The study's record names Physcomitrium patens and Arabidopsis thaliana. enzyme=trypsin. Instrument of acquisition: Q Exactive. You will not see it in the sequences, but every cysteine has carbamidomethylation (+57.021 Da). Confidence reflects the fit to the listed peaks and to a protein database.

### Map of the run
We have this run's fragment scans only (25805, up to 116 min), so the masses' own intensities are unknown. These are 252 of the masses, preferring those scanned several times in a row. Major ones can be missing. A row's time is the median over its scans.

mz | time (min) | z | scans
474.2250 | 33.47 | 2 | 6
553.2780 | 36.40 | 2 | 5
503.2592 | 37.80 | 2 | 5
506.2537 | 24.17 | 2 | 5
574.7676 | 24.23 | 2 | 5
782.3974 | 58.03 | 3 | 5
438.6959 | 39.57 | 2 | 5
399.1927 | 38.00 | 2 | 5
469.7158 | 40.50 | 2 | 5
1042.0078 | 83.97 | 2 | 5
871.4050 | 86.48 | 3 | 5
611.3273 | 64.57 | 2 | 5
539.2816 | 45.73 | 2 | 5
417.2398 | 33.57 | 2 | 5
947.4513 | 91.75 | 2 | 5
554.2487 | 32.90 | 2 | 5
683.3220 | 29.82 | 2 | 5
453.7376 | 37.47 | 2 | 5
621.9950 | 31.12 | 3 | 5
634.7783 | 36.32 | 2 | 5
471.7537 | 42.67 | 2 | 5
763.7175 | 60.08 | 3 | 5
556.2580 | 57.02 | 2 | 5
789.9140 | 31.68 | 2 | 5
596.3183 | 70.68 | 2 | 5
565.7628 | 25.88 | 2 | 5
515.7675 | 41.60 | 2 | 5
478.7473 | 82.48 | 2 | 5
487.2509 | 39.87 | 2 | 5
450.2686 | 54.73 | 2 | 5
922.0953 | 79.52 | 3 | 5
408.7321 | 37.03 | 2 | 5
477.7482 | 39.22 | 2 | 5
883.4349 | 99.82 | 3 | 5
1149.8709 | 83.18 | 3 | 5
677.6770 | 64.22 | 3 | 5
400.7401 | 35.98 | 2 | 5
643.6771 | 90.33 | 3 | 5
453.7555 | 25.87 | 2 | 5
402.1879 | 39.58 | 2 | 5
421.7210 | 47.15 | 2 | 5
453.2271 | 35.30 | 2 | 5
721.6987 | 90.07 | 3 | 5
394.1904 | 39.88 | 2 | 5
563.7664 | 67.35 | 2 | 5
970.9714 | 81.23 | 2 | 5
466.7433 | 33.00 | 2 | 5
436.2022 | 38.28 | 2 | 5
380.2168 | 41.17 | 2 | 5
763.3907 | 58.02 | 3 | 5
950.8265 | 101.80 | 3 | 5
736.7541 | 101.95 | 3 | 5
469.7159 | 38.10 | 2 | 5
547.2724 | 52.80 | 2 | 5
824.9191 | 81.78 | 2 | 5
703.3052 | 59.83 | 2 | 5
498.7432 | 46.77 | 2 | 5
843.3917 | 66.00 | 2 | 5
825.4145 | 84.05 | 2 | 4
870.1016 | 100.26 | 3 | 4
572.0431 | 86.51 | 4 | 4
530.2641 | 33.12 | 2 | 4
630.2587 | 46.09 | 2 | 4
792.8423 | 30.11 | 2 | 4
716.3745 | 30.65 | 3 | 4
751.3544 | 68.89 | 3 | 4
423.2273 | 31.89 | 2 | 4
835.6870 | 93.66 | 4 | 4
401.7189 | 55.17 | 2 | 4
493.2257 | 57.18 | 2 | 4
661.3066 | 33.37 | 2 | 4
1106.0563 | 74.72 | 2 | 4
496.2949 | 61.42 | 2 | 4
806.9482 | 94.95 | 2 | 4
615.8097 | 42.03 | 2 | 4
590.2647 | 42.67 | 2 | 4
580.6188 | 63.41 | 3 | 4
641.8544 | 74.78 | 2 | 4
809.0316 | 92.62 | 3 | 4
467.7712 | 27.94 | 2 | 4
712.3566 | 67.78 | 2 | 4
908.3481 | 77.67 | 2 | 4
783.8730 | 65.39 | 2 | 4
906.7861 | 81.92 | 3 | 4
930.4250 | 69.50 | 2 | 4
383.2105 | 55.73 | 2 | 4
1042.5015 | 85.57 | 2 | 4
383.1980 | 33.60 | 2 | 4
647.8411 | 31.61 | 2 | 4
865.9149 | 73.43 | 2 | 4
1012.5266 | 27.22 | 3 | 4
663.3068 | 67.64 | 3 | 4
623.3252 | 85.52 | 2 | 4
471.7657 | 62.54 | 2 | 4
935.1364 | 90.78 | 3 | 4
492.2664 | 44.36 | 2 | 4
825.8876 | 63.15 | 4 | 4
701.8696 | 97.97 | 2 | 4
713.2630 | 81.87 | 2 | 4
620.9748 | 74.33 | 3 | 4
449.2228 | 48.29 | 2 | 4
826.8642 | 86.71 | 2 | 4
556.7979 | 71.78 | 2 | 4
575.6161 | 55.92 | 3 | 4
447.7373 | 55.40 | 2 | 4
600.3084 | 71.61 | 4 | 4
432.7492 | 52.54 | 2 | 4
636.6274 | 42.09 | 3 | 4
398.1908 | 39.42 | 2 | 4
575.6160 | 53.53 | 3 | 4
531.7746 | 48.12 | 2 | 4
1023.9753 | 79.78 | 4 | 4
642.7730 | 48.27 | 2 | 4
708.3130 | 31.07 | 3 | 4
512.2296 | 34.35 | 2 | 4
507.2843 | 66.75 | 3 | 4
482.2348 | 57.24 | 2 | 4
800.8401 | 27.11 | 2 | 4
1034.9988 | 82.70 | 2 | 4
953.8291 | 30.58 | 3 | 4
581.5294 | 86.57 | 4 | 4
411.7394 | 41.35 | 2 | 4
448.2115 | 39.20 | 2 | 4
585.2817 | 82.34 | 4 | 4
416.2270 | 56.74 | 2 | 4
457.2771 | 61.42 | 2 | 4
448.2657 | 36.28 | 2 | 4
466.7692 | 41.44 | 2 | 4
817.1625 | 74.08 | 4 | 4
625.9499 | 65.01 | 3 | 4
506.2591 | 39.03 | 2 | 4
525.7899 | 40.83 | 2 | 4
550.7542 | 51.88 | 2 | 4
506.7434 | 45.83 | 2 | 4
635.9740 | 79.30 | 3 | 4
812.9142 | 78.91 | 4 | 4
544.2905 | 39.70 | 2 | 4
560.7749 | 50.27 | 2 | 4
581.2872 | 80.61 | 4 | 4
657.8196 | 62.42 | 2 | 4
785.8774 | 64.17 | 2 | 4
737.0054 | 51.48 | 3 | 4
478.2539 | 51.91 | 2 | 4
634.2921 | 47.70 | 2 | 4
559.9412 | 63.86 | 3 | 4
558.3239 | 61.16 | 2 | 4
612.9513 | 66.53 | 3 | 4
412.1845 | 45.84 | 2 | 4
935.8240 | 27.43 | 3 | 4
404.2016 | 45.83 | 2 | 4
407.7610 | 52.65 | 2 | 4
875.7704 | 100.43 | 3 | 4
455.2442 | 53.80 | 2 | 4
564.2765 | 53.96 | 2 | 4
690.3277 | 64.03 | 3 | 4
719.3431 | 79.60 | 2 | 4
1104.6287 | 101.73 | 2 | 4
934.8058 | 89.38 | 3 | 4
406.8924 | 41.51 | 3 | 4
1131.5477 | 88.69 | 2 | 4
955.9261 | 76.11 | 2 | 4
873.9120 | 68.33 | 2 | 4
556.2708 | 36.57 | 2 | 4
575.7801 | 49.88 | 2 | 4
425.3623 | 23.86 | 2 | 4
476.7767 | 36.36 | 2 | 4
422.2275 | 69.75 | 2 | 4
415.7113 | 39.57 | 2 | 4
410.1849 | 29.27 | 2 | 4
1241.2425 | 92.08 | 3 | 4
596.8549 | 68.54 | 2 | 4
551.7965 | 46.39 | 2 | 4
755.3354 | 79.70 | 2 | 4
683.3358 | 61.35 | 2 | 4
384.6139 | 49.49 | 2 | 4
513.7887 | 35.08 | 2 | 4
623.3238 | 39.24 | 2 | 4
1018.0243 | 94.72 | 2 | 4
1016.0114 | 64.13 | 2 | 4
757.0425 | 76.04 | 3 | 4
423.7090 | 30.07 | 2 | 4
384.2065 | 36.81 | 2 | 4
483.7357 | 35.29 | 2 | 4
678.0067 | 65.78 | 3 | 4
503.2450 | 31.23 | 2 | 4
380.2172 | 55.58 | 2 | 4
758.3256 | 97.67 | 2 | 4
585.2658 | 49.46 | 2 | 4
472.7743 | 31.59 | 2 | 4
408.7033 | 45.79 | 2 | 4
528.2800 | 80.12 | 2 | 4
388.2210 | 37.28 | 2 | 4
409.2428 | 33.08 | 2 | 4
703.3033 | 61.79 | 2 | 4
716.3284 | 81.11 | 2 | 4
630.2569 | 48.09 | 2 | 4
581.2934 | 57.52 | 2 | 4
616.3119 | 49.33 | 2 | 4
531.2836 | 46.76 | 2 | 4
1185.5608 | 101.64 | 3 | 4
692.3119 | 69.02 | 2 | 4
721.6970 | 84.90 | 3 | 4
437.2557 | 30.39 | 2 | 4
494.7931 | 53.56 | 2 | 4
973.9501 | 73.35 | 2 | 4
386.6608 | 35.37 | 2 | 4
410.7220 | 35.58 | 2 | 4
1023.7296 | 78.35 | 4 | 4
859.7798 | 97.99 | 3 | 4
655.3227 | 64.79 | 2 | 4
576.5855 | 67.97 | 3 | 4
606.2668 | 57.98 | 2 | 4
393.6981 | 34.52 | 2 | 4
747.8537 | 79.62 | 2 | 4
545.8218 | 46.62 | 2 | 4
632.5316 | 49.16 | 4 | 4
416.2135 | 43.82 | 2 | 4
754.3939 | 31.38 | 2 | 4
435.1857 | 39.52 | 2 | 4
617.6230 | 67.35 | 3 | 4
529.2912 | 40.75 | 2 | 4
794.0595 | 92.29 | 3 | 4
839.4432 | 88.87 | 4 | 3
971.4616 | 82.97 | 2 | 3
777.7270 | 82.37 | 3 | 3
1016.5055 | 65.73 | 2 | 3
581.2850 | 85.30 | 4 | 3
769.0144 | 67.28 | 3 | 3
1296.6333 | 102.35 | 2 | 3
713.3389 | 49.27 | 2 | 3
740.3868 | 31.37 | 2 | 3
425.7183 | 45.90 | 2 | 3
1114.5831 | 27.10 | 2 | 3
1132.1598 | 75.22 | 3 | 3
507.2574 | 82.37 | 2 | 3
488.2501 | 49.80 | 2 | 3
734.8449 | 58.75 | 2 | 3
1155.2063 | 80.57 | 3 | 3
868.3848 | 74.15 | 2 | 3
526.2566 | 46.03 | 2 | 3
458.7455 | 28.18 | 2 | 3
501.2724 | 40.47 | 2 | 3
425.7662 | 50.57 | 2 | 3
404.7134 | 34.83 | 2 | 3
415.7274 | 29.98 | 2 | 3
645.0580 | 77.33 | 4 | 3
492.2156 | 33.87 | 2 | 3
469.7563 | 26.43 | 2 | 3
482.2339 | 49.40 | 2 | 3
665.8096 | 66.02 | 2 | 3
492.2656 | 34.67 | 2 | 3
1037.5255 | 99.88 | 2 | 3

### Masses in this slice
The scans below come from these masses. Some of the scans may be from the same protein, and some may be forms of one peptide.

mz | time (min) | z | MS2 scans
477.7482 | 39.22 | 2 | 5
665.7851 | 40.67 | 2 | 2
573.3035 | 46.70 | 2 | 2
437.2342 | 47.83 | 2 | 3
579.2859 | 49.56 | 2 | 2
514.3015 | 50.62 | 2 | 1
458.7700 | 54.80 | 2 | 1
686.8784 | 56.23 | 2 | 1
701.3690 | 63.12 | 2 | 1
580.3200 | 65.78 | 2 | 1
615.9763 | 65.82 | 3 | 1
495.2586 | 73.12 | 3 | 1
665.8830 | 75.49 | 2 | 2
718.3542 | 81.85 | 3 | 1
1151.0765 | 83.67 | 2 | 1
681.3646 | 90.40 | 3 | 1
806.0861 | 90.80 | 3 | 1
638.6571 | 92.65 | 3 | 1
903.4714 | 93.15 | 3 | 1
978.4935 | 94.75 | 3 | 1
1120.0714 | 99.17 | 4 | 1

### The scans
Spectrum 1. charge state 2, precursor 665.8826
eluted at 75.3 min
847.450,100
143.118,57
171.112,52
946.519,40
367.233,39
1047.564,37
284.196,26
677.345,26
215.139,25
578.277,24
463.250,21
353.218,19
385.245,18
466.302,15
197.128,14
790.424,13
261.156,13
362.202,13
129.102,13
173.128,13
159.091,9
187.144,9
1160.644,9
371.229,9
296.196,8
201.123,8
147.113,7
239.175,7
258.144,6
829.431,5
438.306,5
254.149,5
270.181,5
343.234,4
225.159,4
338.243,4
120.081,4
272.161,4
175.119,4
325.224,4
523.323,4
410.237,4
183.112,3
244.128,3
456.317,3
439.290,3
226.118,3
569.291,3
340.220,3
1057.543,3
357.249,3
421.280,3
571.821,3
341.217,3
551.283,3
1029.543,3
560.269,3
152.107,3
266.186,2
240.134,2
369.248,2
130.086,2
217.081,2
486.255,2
Peaks accounted for: 147.113: y1, 261.156: y2, 362.202: y3, 463.250: y4, 578.277: y5, 677.345: y6, 790.424: y7, 847.450: y8, 946.519: y9, 1047.564: y10, 1160.644: y11, 171.112: b2, 284.196: b3, 385.245: b4, 129.102: y1-H2O, 130.086: y1-NH3, 244.128: y2-NH3, 560.269: y5-H2O, 571.821: y11-H2O++, 266.186: b3-H2O, 367.233: b4-H2O, 466.302: b5-H2O, 523.323: b6-H2O, 143.118: a2, 357.249: a4, 173.128: TV-CO internal, 183.112: TV-H2O internal, 187.144: LT-CO internal, 197.128: LT-H2O internal, 201.123: TV internal, 215.139: LT internal, 217.081: DT internal, 240.134: TVG-H2O internal, 258.144: TVG internal, 270.181: VGL internal, 369.248: VGLV internal, 371.229: LTVG internal
Possible sequences:
1) GILTVGLVDTTNK (prob. 0.99)
Source protein: Germin-like protein (PpGLP5, Q5KSC2)

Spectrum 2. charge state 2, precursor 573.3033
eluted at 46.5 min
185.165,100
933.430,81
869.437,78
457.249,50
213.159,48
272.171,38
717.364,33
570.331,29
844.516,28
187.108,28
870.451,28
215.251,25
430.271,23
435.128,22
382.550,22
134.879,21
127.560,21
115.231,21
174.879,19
Peaks accounted for: 272.171: y2, 457.249: y4, 570.331: y5, 717.364: y6, 933.430: y8, 213.159: b2, 869.437: y8-CH4SO, 185.165: a2, 187.108: VS internal
Possible sequences:
1) IVSEM[+15.9949]IANPR (prob. 0.95)
Source protein: Uncharacterized protein (LOC112279099, A0A7I4FKK1)

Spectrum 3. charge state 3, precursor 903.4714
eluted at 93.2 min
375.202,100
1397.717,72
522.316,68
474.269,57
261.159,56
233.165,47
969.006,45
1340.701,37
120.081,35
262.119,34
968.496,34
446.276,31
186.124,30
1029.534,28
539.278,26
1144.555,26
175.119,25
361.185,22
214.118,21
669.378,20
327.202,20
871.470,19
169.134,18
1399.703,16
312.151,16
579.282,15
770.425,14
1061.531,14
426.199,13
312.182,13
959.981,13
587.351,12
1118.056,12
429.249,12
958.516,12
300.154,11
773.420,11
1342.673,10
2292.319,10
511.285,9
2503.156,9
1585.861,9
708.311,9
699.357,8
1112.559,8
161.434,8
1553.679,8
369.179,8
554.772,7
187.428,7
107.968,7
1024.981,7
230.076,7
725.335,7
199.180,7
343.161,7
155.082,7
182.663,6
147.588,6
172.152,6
Peaks accounted for: 175.119: y1, 312.182: y2, 522.316: y4, 669.378: y5, 770.425: y6, 871.470: y7, 958.516: y8, 1029.534: y9, 1144.555: y10, 1340.701: y12, 1397.717: y13, 699.357: y13++, 968.496: y18++, 1061.531: y20++, 1118.056: y21++, 261.159: b2, 375.202: b3, 474.269: b4, 587.351: b5, 773.420: b7, 959.981: y18-NH3++, 233.165: a2, 446.276: a4, 155.082: GP internal, 186.124: NV-CO internal, 214.118: NV internal, 230.076: DN internal, 262.119: FN internal, 300.154: LGE internal, 327.202: NVL internal, 343.161: DNL internal, 361.185: FNV internal, 426.199: PVDN internal, 539.278: PVDNL internal, 120.081: immonium F, 969.006: y18++ M+1
Possible sequences:
1) IFNVLGEPVDNLGPVDASTTFPIHR (prob. 0.99)
Source protein: ATP synthase subunit beta, chloroplastic (atpB, P80658)

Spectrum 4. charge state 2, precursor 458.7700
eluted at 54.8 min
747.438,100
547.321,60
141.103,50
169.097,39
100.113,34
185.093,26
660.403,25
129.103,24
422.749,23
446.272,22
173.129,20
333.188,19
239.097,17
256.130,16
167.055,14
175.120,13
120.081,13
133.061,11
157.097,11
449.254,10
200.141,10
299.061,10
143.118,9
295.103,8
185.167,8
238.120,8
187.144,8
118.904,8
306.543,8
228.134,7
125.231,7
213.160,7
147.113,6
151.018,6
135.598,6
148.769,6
Peaks accounted for: 175.120: y1, 333.188: y3, 446.272: y4, 547.321: y5, 660.403: y6, 747.438: y7, 422.749: y8++, 169.097: b2, 256.130: b3, 238.120: b3-H2O, 141.103: a2, 228.134: a3, 157.097: PS-CO internal, 185.093: PS internal
Possible sequences:
1) APSLTLTGR isolated at M+1 (prob. 0.99)
Source protein: Photosystem I reaction center subunit XI, chloroplastic (PSAL, Q9SUI4, Arabidopsis thaliana)

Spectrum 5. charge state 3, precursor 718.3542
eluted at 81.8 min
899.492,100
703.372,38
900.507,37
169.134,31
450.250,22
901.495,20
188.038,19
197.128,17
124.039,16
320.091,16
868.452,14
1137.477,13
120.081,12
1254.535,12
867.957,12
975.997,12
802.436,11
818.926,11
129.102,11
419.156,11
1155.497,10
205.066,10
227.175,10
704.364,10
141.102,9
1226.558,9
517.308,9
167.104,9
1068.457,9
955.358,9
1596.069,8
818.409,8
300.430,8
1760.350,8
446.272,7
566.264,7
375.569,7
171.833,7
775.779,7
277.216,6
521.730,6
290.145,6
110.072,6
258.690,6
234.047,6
Peaks accounted for: 446.272: y4, 517.308: y5, 703.372: y7, 802.436: y8, 899.492: y9, 450.250: y9++, 818.409: y17++, 867.957: y18++, 205.066: b2, 320.091: b3, 419.156: b4, 1068.457: b11, 1155.497: b12, 1137.477: b12-H2O, 169.134: VP-CO internal, 197.128: VP internal, 868.452: y18++ M+1
Possible sequences:
1) GM[+15.9949]DVVDTGAALSVPVGEATLGR with a sodium ion in place of a proton (+21.982 Da) (unlocalised) (prob. 0.90)
Source protein: ATP synthase subunit beta, chloroplastic (atpB, P80658)

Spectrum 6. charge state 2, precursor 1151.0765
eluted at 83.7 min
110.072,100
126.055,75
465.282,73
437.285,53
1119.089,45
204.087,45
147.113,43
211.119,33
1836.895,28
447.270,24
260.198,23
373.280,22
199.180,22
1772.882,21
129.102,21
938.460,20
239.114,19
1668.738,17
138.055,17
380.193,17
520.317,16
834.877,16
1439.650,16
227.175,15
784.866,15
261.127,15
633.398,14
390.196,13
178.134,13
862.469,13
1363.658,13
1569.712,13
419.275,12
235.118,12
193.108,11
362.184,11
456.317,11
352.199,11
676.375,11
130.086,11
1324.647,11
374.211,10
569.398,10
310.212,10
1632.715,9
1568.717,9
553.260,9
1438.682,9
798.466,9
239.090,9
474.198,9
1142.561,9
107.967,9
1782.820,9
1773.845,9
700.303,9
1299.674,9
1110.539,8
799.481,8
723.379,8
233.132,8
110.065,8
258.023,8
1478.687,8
Peaks accounted for: 147.113: y1, 260.198: y2, 373.280: y3, 520.317: y4, 633.398: y5, 862.469: y7, 1363.658: y12, 1478.687: y13, 1836.895: y16, 227.175: b2, 465.282: b4, 676.375: b6, 938.460: b8, 1110.539: b10, 1324.647: b12, 1668.738: b15, 834.877: b15++, 129.102: y1-H2O, 130.086: y1-NH3, 456.317: y4-CH4SO, 569.398: y5-CH4SO, 798.466: y7-CH4SO, 1299.674: y12-CH4SO, 310.212: b3-H2O, 447.270: b4-H2O, 199.180: a2, 437.285: a4, 1142.561: parent-NH3++, 211.119: TH-CO internal, 233.132: IM[+15.9949]-CO internal, 235.118: HP internal, 239.114: TH internal, 261.127: IM[+15.9949] internal, 352.199: ITH internal, 374.211: IM[+15.9949]L internal, 474.198: PNFN[+0.9840] internal, 110.072: immonium H
Possible sequences:
1) IITHPNFN[+0.9840]GN[+0.9840]TLDNDIM[+15.9949]LIK (prob. 0.99)
Source protein: Trypsin (P00761, Sus scrofa), a common contaminant

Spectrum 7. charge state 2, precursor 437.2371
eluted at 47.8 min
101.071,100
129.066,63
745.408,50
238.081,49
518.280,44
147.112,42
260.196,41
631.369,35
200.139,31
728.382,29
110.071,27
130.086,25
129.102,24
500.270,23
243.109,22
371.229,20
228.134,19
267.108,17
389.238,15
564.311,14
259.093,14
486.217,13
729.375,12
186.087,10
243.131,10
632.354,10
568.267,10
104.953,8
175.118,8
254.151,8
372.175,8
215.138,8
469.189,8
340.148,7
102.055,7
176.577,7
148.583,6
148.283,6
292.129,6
Peaks accounted for: 147.112: y1, 260.196: y2, 389.238: y3, 518.280: y4, 631.369: y5, 745.408: y6, 129.066: b2, 243.109: b3, 129.102: y1-H2O, 130.086: y1-NH3, 371.229: y3-H2O, 500.270: y4-H2O, 728.382: y6-NH3, 101.071: a2, 186.087: AN internal, 200.139: NL-CO internal, 215.138: LE-CO internal, 228.134: NL internal, 243.131: LE internal, 259.093: EE internal, 372.175: LEE internal, 486.217: NLEE internal, 102.055: immonium E
Possible sequences:
1) GANLEELK (prob. 0.99)
Source protein: Chlorophyll a-b binding protein, chloroplastic (LOC112290678, A0A2K1JLZ3)

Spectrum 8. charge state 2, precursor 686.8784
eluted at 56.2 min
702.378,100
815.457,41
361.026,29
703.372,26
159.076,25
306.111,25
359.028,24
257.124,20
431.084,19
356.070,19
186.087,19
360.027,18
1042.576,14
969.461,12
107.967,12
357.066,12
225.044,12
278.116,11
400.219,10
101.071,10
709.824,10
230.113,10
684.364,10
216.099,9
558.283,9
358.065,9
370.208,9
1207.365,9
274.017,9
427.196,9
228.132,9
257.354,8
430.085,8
Peaks accounted for: 702.378: y8, 815.457: y9, 1042.576: y11, 159.076: b2, 230.113: b3, 558.283: b6, 684.364: y8-H2O, 427.196: b5-H2O, 400.219: ATNI internal
Possible sequences:
1) SAATNIIPSATGAAK (prob. 0.90)
Source protein: Glyceraldehyde-3-phosphate dehydrogenase, cytosolic (GAPC, P34923)

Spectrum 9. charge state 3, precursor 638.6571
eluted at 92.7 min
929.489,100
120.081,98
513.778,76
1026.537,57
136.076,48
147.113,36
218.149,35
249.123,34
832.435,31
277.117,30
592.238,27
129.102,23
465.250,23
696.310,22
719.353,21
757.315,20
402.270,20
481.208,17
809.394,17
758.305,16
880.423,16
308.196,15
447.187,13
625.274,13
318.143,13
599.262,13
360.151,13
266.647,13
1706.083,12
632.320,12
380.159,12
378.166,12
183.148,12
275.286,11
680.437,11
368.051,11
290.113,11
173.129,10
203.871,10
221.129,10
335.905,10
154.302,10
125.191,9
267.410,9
Peaks accounted for: 147.113: y1, 218.149: y2, 402.270: y4, 632.320: y6, 719.353: y7, 832.435: y8, 929.489: y9, 465.250: y9++, 1026.537: y10, 513.778: y10++, 277.117: b2, 378.166: b3, 129.102: y1-H2O, 360.151: b3-H2O, 757.315: b6-H2O, 249.123: a2, 308.196: LPP internal, 599.262: PLSDDA internal, 120.081: immonium F, 136.076: immonium Y
Possible sequences:
1) FETFSYLPPLSDDAIAK (prob. 0.99)
Source protein: Ribulose bisphosphate carboxylase small subunit, chloroplastic (LOC112290387, A9U377)

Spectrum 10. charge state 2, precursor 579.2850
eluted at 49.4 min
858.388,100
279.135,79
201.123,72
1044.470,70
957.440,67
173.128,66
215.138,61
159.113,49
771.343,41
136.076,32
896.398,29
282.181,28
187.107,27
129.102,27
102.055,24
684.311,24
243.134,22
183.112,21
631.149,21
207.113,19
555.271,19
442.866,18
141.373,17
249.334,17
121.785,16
Peaks accounted for: 555.271: y5, 684.311: y6, 771.343: y7, 957.440: y9, 1044.470: y10, 201.123: b2, 129.102: y1-H2O, 183.112: b2-H2O, 282.181: b3-H2O, 173.128: a2, 159.113: SV-CO internal, 187.107: SV internal, 102.055: immonium E
Possible sequences:
1) ISVSSESSFSK (prob. 0.99)
Source protein: Large ribosomal subunit protein eL22 (LOC112288911, A0A2K1L6A7)

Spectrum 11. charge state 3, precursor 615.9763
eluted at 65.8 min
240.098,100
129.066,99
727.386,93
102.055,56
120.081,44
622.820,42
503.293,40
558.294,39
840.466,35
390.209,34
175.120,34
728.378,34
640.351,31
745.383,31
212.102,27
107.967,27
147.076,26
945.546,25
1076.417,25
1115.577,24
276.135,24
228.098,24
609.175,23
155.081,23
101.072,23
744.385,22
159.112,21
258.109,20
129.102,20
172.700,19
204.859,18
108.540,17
Peaks accounted for: 175.120: y1, 390.209: y3, 503.293: y4, 640.351: y5, 727.386: y6, 840.466: y7, 1115.577: y9, 558.294: y9++, 622.820: y10++, 744.385: y13++, 258.109: b2, 240.098: b2-H2O, 102.055: a1, 276.135: FQ internal, 101.072: immonium Q, 120.081: immonium F
Possible sequences:
1) EQTGSVEFQISHLTNR (prob. 0.99)
Source protein: Small ribosomal subunit protein uS15c (rps15, Q6YXP6)

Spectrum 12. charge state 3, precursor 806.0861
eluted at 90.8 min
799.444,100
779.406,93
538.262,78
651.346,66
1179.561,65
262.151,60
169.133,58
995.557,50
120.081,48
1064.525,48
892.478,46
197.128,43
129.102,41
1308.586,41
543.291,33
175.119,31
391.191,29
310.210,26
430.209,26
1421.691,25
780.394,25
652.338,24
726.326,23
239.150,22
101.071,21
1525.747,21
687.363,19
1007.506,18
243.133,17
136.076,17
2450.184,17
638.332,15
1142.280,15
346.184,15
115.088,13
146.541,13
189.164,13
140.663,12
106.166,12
Peaks accounted for: 175.119: y1, 262.151: y2, 391.191: y3, 538.262: y4, 651.346: y5, 779.406: y6, 892.478: y7, 1007.506: y8, 1064.525: y9, 1179.561: y10, 1308.586: y11, 1421.691: y12, 799.444: b7, 995.557: b9, 239.150: b2-H2O, 120.081: b2-H2O++, 169.133: PV-CO internal, 197.128: PV internal, 243.133: LE internal, 310.210: IPV internal, 430.209: QPFG internal, 543.291: PFGQI internal, 101.071: immonium Q
Possible sequences:
1) KQPFGQIPVLEDGDIQIFESR (prob. 0.99)
Source protein: glutathione transferase (GSTF1, A9SCV0)

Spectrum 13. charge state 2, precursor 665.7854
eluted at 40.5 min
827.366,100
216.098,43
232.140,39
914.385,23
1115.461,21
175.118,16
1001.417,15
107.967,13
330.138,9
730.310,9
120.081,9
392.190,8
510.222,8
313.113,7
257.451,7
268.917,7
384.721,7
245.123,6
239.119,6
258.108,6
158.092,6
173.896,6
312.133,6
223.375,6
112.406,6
Peaks accounted for: 175.118: y1, 232.140: y2, 510.222: y4, 730.310: y6, 827.366: y7, 914.385: y8, 1001.417: y9, 1115.461: y10, 216.098: b2, 330.138: b3, 158.092: y1-NH3, 312.133: b3-H2O, 313.113: b3-NH3
Possible sequences:
1) TNNSSPGYYDGR (prob. 0.99)
Source protein: Ribulose bisphosphate carboxylase small subunit, chloroplastic (LOC112290387, A9U377)

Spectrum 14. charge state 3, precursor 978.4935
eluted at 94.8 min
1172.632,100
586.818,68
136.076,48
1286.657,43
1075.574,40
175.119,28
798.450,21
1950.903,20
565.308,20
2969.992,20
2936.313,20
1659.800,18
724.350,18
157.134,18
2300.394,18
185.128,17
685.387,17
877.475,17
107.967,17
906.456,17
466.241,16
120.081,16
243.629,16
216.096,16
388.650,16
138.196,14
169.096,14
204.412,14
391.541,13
Peaks accounted for: 175.119: y1, 466.241: y3, 565.308: y4, 877.475: y7, 1075.574: y9, 1172.632: y10, 586.818: y10++, 185.128: b2, 798.450: b7, 157.134: a2, 216.096: SQ internal, 136.076: immonium Y
Possible sequences:
1) ALVSQWLEVESQNYNPPTAQIVYQR (prob. 0.90)
Source protein: glutathione transferase (GSTF1, A9SCV0)

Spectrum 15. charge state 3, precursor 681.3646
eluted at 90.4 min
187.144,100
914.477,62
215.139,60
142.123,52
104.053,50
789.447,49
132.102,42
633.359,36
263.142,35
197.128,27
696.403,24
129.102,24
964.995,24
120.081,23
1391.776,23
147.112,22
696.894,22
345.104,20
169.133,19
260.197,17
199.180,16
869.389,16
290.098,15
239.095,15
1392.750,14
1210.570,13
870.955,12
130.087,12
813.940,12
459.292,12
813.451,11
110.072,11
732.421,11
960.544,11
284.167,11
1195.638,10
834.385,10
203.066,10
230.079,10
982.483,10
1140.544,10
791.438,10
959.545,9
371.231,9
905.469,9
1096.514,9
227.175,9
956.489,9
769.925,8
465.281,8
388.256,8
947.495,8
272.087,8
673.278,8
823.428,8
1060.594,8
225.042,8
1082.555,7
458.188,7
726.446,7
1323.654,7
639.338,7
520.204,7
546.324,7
Peaks accounted for: no assignments
Possible sequences: no reliable match

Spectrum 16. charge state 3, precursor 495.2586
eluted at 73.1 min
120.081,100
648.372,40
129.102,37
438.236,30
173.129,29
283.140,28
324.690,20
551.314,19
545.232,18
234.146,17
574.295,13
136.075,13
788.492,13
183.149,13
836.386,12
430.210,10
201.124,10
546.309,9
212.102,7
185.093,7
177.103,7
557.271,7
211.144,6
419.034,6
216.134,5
Peaks accounted for: 234.146: y2, 438.236: y4, 551.314: y5, 648.372: y6, 324.690: y6++, 574.295: b6, 836.386: b8, 129.102: y1-H2O, 216.134: y2-H2O, 557.271: b6-NH3, 183.149: PL-CO internal, 211.144: PL internal, 212.102: PGG internal, 283.140: PGGA internal, 430.210: PGGAF internal, 120.081: immonium F, 136.075: immonium Y
Possible sequences:
1) KYPGGAFDPLGFSK (prob. 0.90)
Source protein: Chlorophyll a-b binding protein, chloroplastic (LOC112290678, A0A2K1JLZ3)

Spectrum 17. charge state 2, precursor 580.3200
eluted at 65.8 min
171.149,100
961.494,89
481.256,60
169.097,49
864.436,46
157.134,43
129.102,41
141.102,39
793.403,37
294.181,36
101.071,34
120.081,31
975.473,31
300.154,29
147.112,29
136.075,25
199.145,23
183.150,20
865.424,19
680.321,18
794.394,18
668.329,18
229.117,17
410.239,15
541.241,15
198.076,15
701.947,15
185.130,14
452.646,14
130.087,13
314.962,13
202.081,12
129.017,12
Peaks accounted for: 147.112: y1, 294.181: y2, 680.321: y5, 793.403: y6, 864.436: y7, 961.494: y8, 481.256: y8++, 199.145: b2, 129.102: y1-H2O, 130.087: y1-NH3, 171.149: a2, 141.102: PA-CO internal, 157.134: AL-CO internal, 169.097: PA internal, 185.130: AL internal, 410.239: PALQ internal, 101.071: immonium Q, 120.081: immonium F
Possible sequences:
1) VVPALQEEFK (prob. 0.99)
Source protein: Large ribosomal subunit protein uL5c (PHYPA_002810, A0A2K1L1W3)

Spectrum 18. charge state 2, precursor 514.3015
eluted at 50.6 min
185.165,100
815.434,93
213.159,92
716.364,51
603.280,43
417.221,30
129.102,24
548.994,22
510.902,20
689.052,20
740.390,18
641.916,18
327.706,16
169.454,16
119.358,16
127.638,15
Peaks accounted for: 417.221: y3, 603.280: y5, 716.364: y6, 815.434: y7, 213.159: b2, 185.165: a2
Possible sequences:
1) VIVLADQNR (prob. 0.90)
Source protein: DMI1 protein (Q1A3R8)

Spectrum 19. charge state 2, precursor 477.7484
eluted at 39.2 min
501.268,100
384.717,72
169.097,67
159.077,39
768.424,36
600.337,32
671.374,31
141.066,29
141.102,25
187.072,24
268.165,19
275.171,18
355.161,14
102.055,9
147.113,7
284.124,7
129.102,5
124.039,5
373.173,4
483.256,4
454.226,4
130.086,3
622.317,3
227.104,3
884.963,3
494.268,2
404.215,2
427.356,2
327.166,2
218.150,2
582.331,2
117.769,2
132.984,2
Peaks accounted for: 147.113: y1, 218.150: y2, 275.171: y3, 404.215: y4, 501.268: y5, 600.337: y6, 671.374: y7, 768.424: y8, 384.717: y8++, 187.072: b2, 284.124: b3, 355.161: b4, 454.226: b5, 129.102: y1-H2O, 130.086: y1-NH3, 483.256: y5-H2O, 582.331: y6-H2O, 159.077: a2, 327.166: a4, 141.102: PA-CO internal, 169.097: PA internal, 227.104: EP internal, 268.165: PAV internal, 102.055: immonium E
Possible sequences:
1) GEPAVPEGAK (prob. 0.99)
Source protein: Germin-like protein (PpGLP5, Q5KSC2)

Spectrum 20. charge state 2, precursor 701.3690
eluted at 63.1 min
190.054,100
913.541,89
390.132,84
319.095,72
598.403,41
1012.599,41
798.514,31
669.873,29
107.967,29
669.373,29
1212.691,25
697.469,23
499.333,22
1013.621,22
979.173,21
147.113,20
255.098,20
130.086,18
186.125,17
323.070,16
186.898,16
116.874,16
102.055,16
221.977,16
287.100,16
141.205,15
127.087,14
Peaks accounted for: 147.113: y1, 499.333: y4, 598.403: y5, 697.469: y6, 798.514: y7, 913.541: y8, 1012.599: y9, 1212.691: y11, 190.054: b1, 319.095: b2, 390.132: b3, 130.086: y1-NH3, 255.098: b2-CH4SO, 669.373: parent-CH4SO++, 102.055: immonium E, 669.873: parent-CH4SO++ M+1
Possible sequences:
1) [+42.0106]-M[+15.9949]EAVDTVVRPVK (prob. 0.90)
Source protein: Uncharacterized protein (LOC112280074, A9TYT4)

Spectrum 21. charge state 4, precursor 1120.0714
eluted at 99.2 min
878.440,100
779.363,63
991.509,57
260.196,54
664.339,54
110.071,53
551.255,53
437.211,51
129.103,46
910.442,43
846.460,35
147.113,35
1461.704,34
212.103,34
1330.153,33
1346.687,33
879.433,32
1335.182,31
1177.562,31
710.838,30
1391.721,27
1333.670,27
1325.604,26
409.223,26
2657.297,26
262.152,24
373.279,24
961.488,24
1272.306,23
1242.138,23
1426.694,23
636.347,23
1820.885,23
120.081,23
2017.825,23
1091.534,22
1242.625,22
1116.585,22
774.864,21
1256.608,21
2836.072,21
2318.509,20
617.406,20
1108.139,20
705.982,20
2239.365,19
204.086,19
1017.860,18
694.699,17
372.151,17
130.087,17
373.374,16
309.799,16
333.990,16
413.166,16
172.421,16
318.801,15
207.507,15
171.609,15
Against scan 6, the neutral mass is about 2176.12 Da heavier. The peaks in common include scan 6's y1, y2 and y3.
Peaks accounted for: 147.113: y1, 260.196: y2, 373.279: y3, 617.406: y5, 846.460: y7, 961.488: y8, 1346.687: y12, 1461.704: y13, 910.442: y16++, 1242.138: y22++, 1335.182: y24++, 1391.721: y25++, 437.211: b4, 551.255: b5, 664.339: b6, 779.363: b7, 878.440: b8, 991.509: b9, 1177.562: b11, 710.838: b13++, 774.864: b14++, 129.103: y1-H2O, 130.087: y1-NH3, 636.347: y11-H2O++, 1426.694: b26-NH3++, 212.103: PN internal, 372.151: NEQ internal, 110.071: immonium H, 120.081: immonium F
Possible sequences:
1) LGEHNIDVLEGNEQFIN[+0.9840]AAKIITHPNFN[+0.9840]GNTLDNDIMLIK (prob. 0.55)
2) LGEHNIDVLEGNEQFINAAKIITHPNFN[+0.9840]GNTLDNDIMLIK isolated at M+1 (prob. 0.30)
Source protein: Trypsin (P00761, Sus scrofa), a common contaminant

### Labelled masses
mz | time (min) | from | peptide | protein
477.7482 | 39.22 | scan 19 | GEPAVPEGAK | PpGLP5
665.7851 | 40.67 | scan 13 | TNNSSPGYYDGR | Ribulose bisphosphate carboxylase small subunit, chloroplastic (A9U377)
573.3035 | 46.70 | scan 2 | IVSEM[+15.9949]IANPR | Uncharacterized protein (A0A7I4FKK1)
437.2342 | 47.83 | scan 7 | GANLEELK | Chlorophyll a-b binding protein, chloroplastic (A0A2K1JLZ3)
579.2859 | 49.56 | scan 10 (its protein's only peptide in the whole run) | ISVSSESSFSK | Large ribosomal subunit protein eL22 (A0A2K1L6A7) (rests on one peptide)
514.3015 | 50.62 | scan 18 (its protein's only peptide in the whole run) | VIVLADQNR | DMI1 protein (Q1A3R8) (rests on one peptide)
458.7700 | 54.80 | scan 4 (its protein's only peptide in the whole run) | APSLTLTGR isolated at M+1 | PSAL (rests on one peptide)
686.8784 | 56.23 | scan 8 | SAATNIIPSATGAAK | GAPC
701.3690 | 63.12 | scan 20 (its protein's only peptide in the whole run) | [+42.0106]-M[+15.9949]EAVDTVVRPVK | Uncharacterized protein (A9TYT4) (rests on one peptide)
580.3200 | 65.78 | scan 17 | VVPALQEEFK | Large ribosomal subunit protein uL5c (A0A2K1L1W3)
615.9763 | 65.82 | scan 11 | EQTGSVEFQISHLTNR | rps15
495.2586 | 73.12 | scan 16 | KYPGGAFDPLGFSK | Chlorophyll a-b binding protein, chloroplastic (A0A2K1JLZ3)
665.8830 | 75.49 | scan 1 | GILTVGLVDTTNK | PpGLP5
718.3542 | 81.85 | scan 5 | GM[+15.9949]DVVDTGAALSVPVGEATLGR and a sodium ion in place of a proton (+21.982 Da), position not fixed by the fragments | atpB
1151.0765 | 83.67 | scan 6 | IITHPNFN[+0.9840]GN[+0.9840]TLDNDIM[+15.9949]LIK | Trypsin (P00761) of Sus scrofa, a contaminant
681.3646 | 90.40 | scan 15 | no label | -
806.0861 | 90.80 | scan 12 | KQPFGQIPVLEDGDIQIFESR | GSTF1
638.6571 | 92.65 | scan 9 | FETFSYLPPLSDDAIAK | Ribulose bisphosphate carboxylase small subunit, chloroplastic (A9U377)
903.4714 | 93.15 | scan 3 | IFNVLGEPVDNLGPVDASTTFPIHR | atpB
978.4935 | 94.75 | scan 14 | ALVSQWLEVESQNYNPPTAQIVYQR | GSTF1
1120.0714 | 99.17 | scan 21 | LGEHNIDVLEGNEQFIN[+0.9840]AAKIITHPNFN[+0.9840]GNTLDNDIMLIK (uncertain) | Trypsin (P00761) of Sus scrofa, a contaminant

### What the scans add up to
- Scans 1 and 19: 2 peptides of Germin-like protein (PpGLP5, Q5KSC2). These scans cover residues 53-62 and 111-123 of its 203 residues.
- Scans 3 and 5: 2 peptides of ATP synthase subunit beta, chloroplastic (atpB, P80658). These scans cover residues 88-134 of its 494 residues.
- Scans 6 and 21: 2 peptides of Trypsin (P00761, Sus scrofa), a common contaminant. These scans cover residues 58-97 of its 231 residues.
- Scans 7 and 16: 2 peptides of Chlorophyll a-b binding protein, chloroplastic (LOC112290678, A0A2K1JLZ3). These scans cover residues 169-190 of its 245 residues.
- Scans 9 and 13: 2 peptides of Ribulose bisphosphate carboxylase small subunit, chloroplastic (LOC112290387, A9U377). These scans cover residues 73-89 and 115-126 of its 182 residues.
- Scans 12 and 14: 2 peptides of glutathione transferase (GSTF1, A9SCV0). These scans cover residues 49-69 and 95-119 of its 219 residues.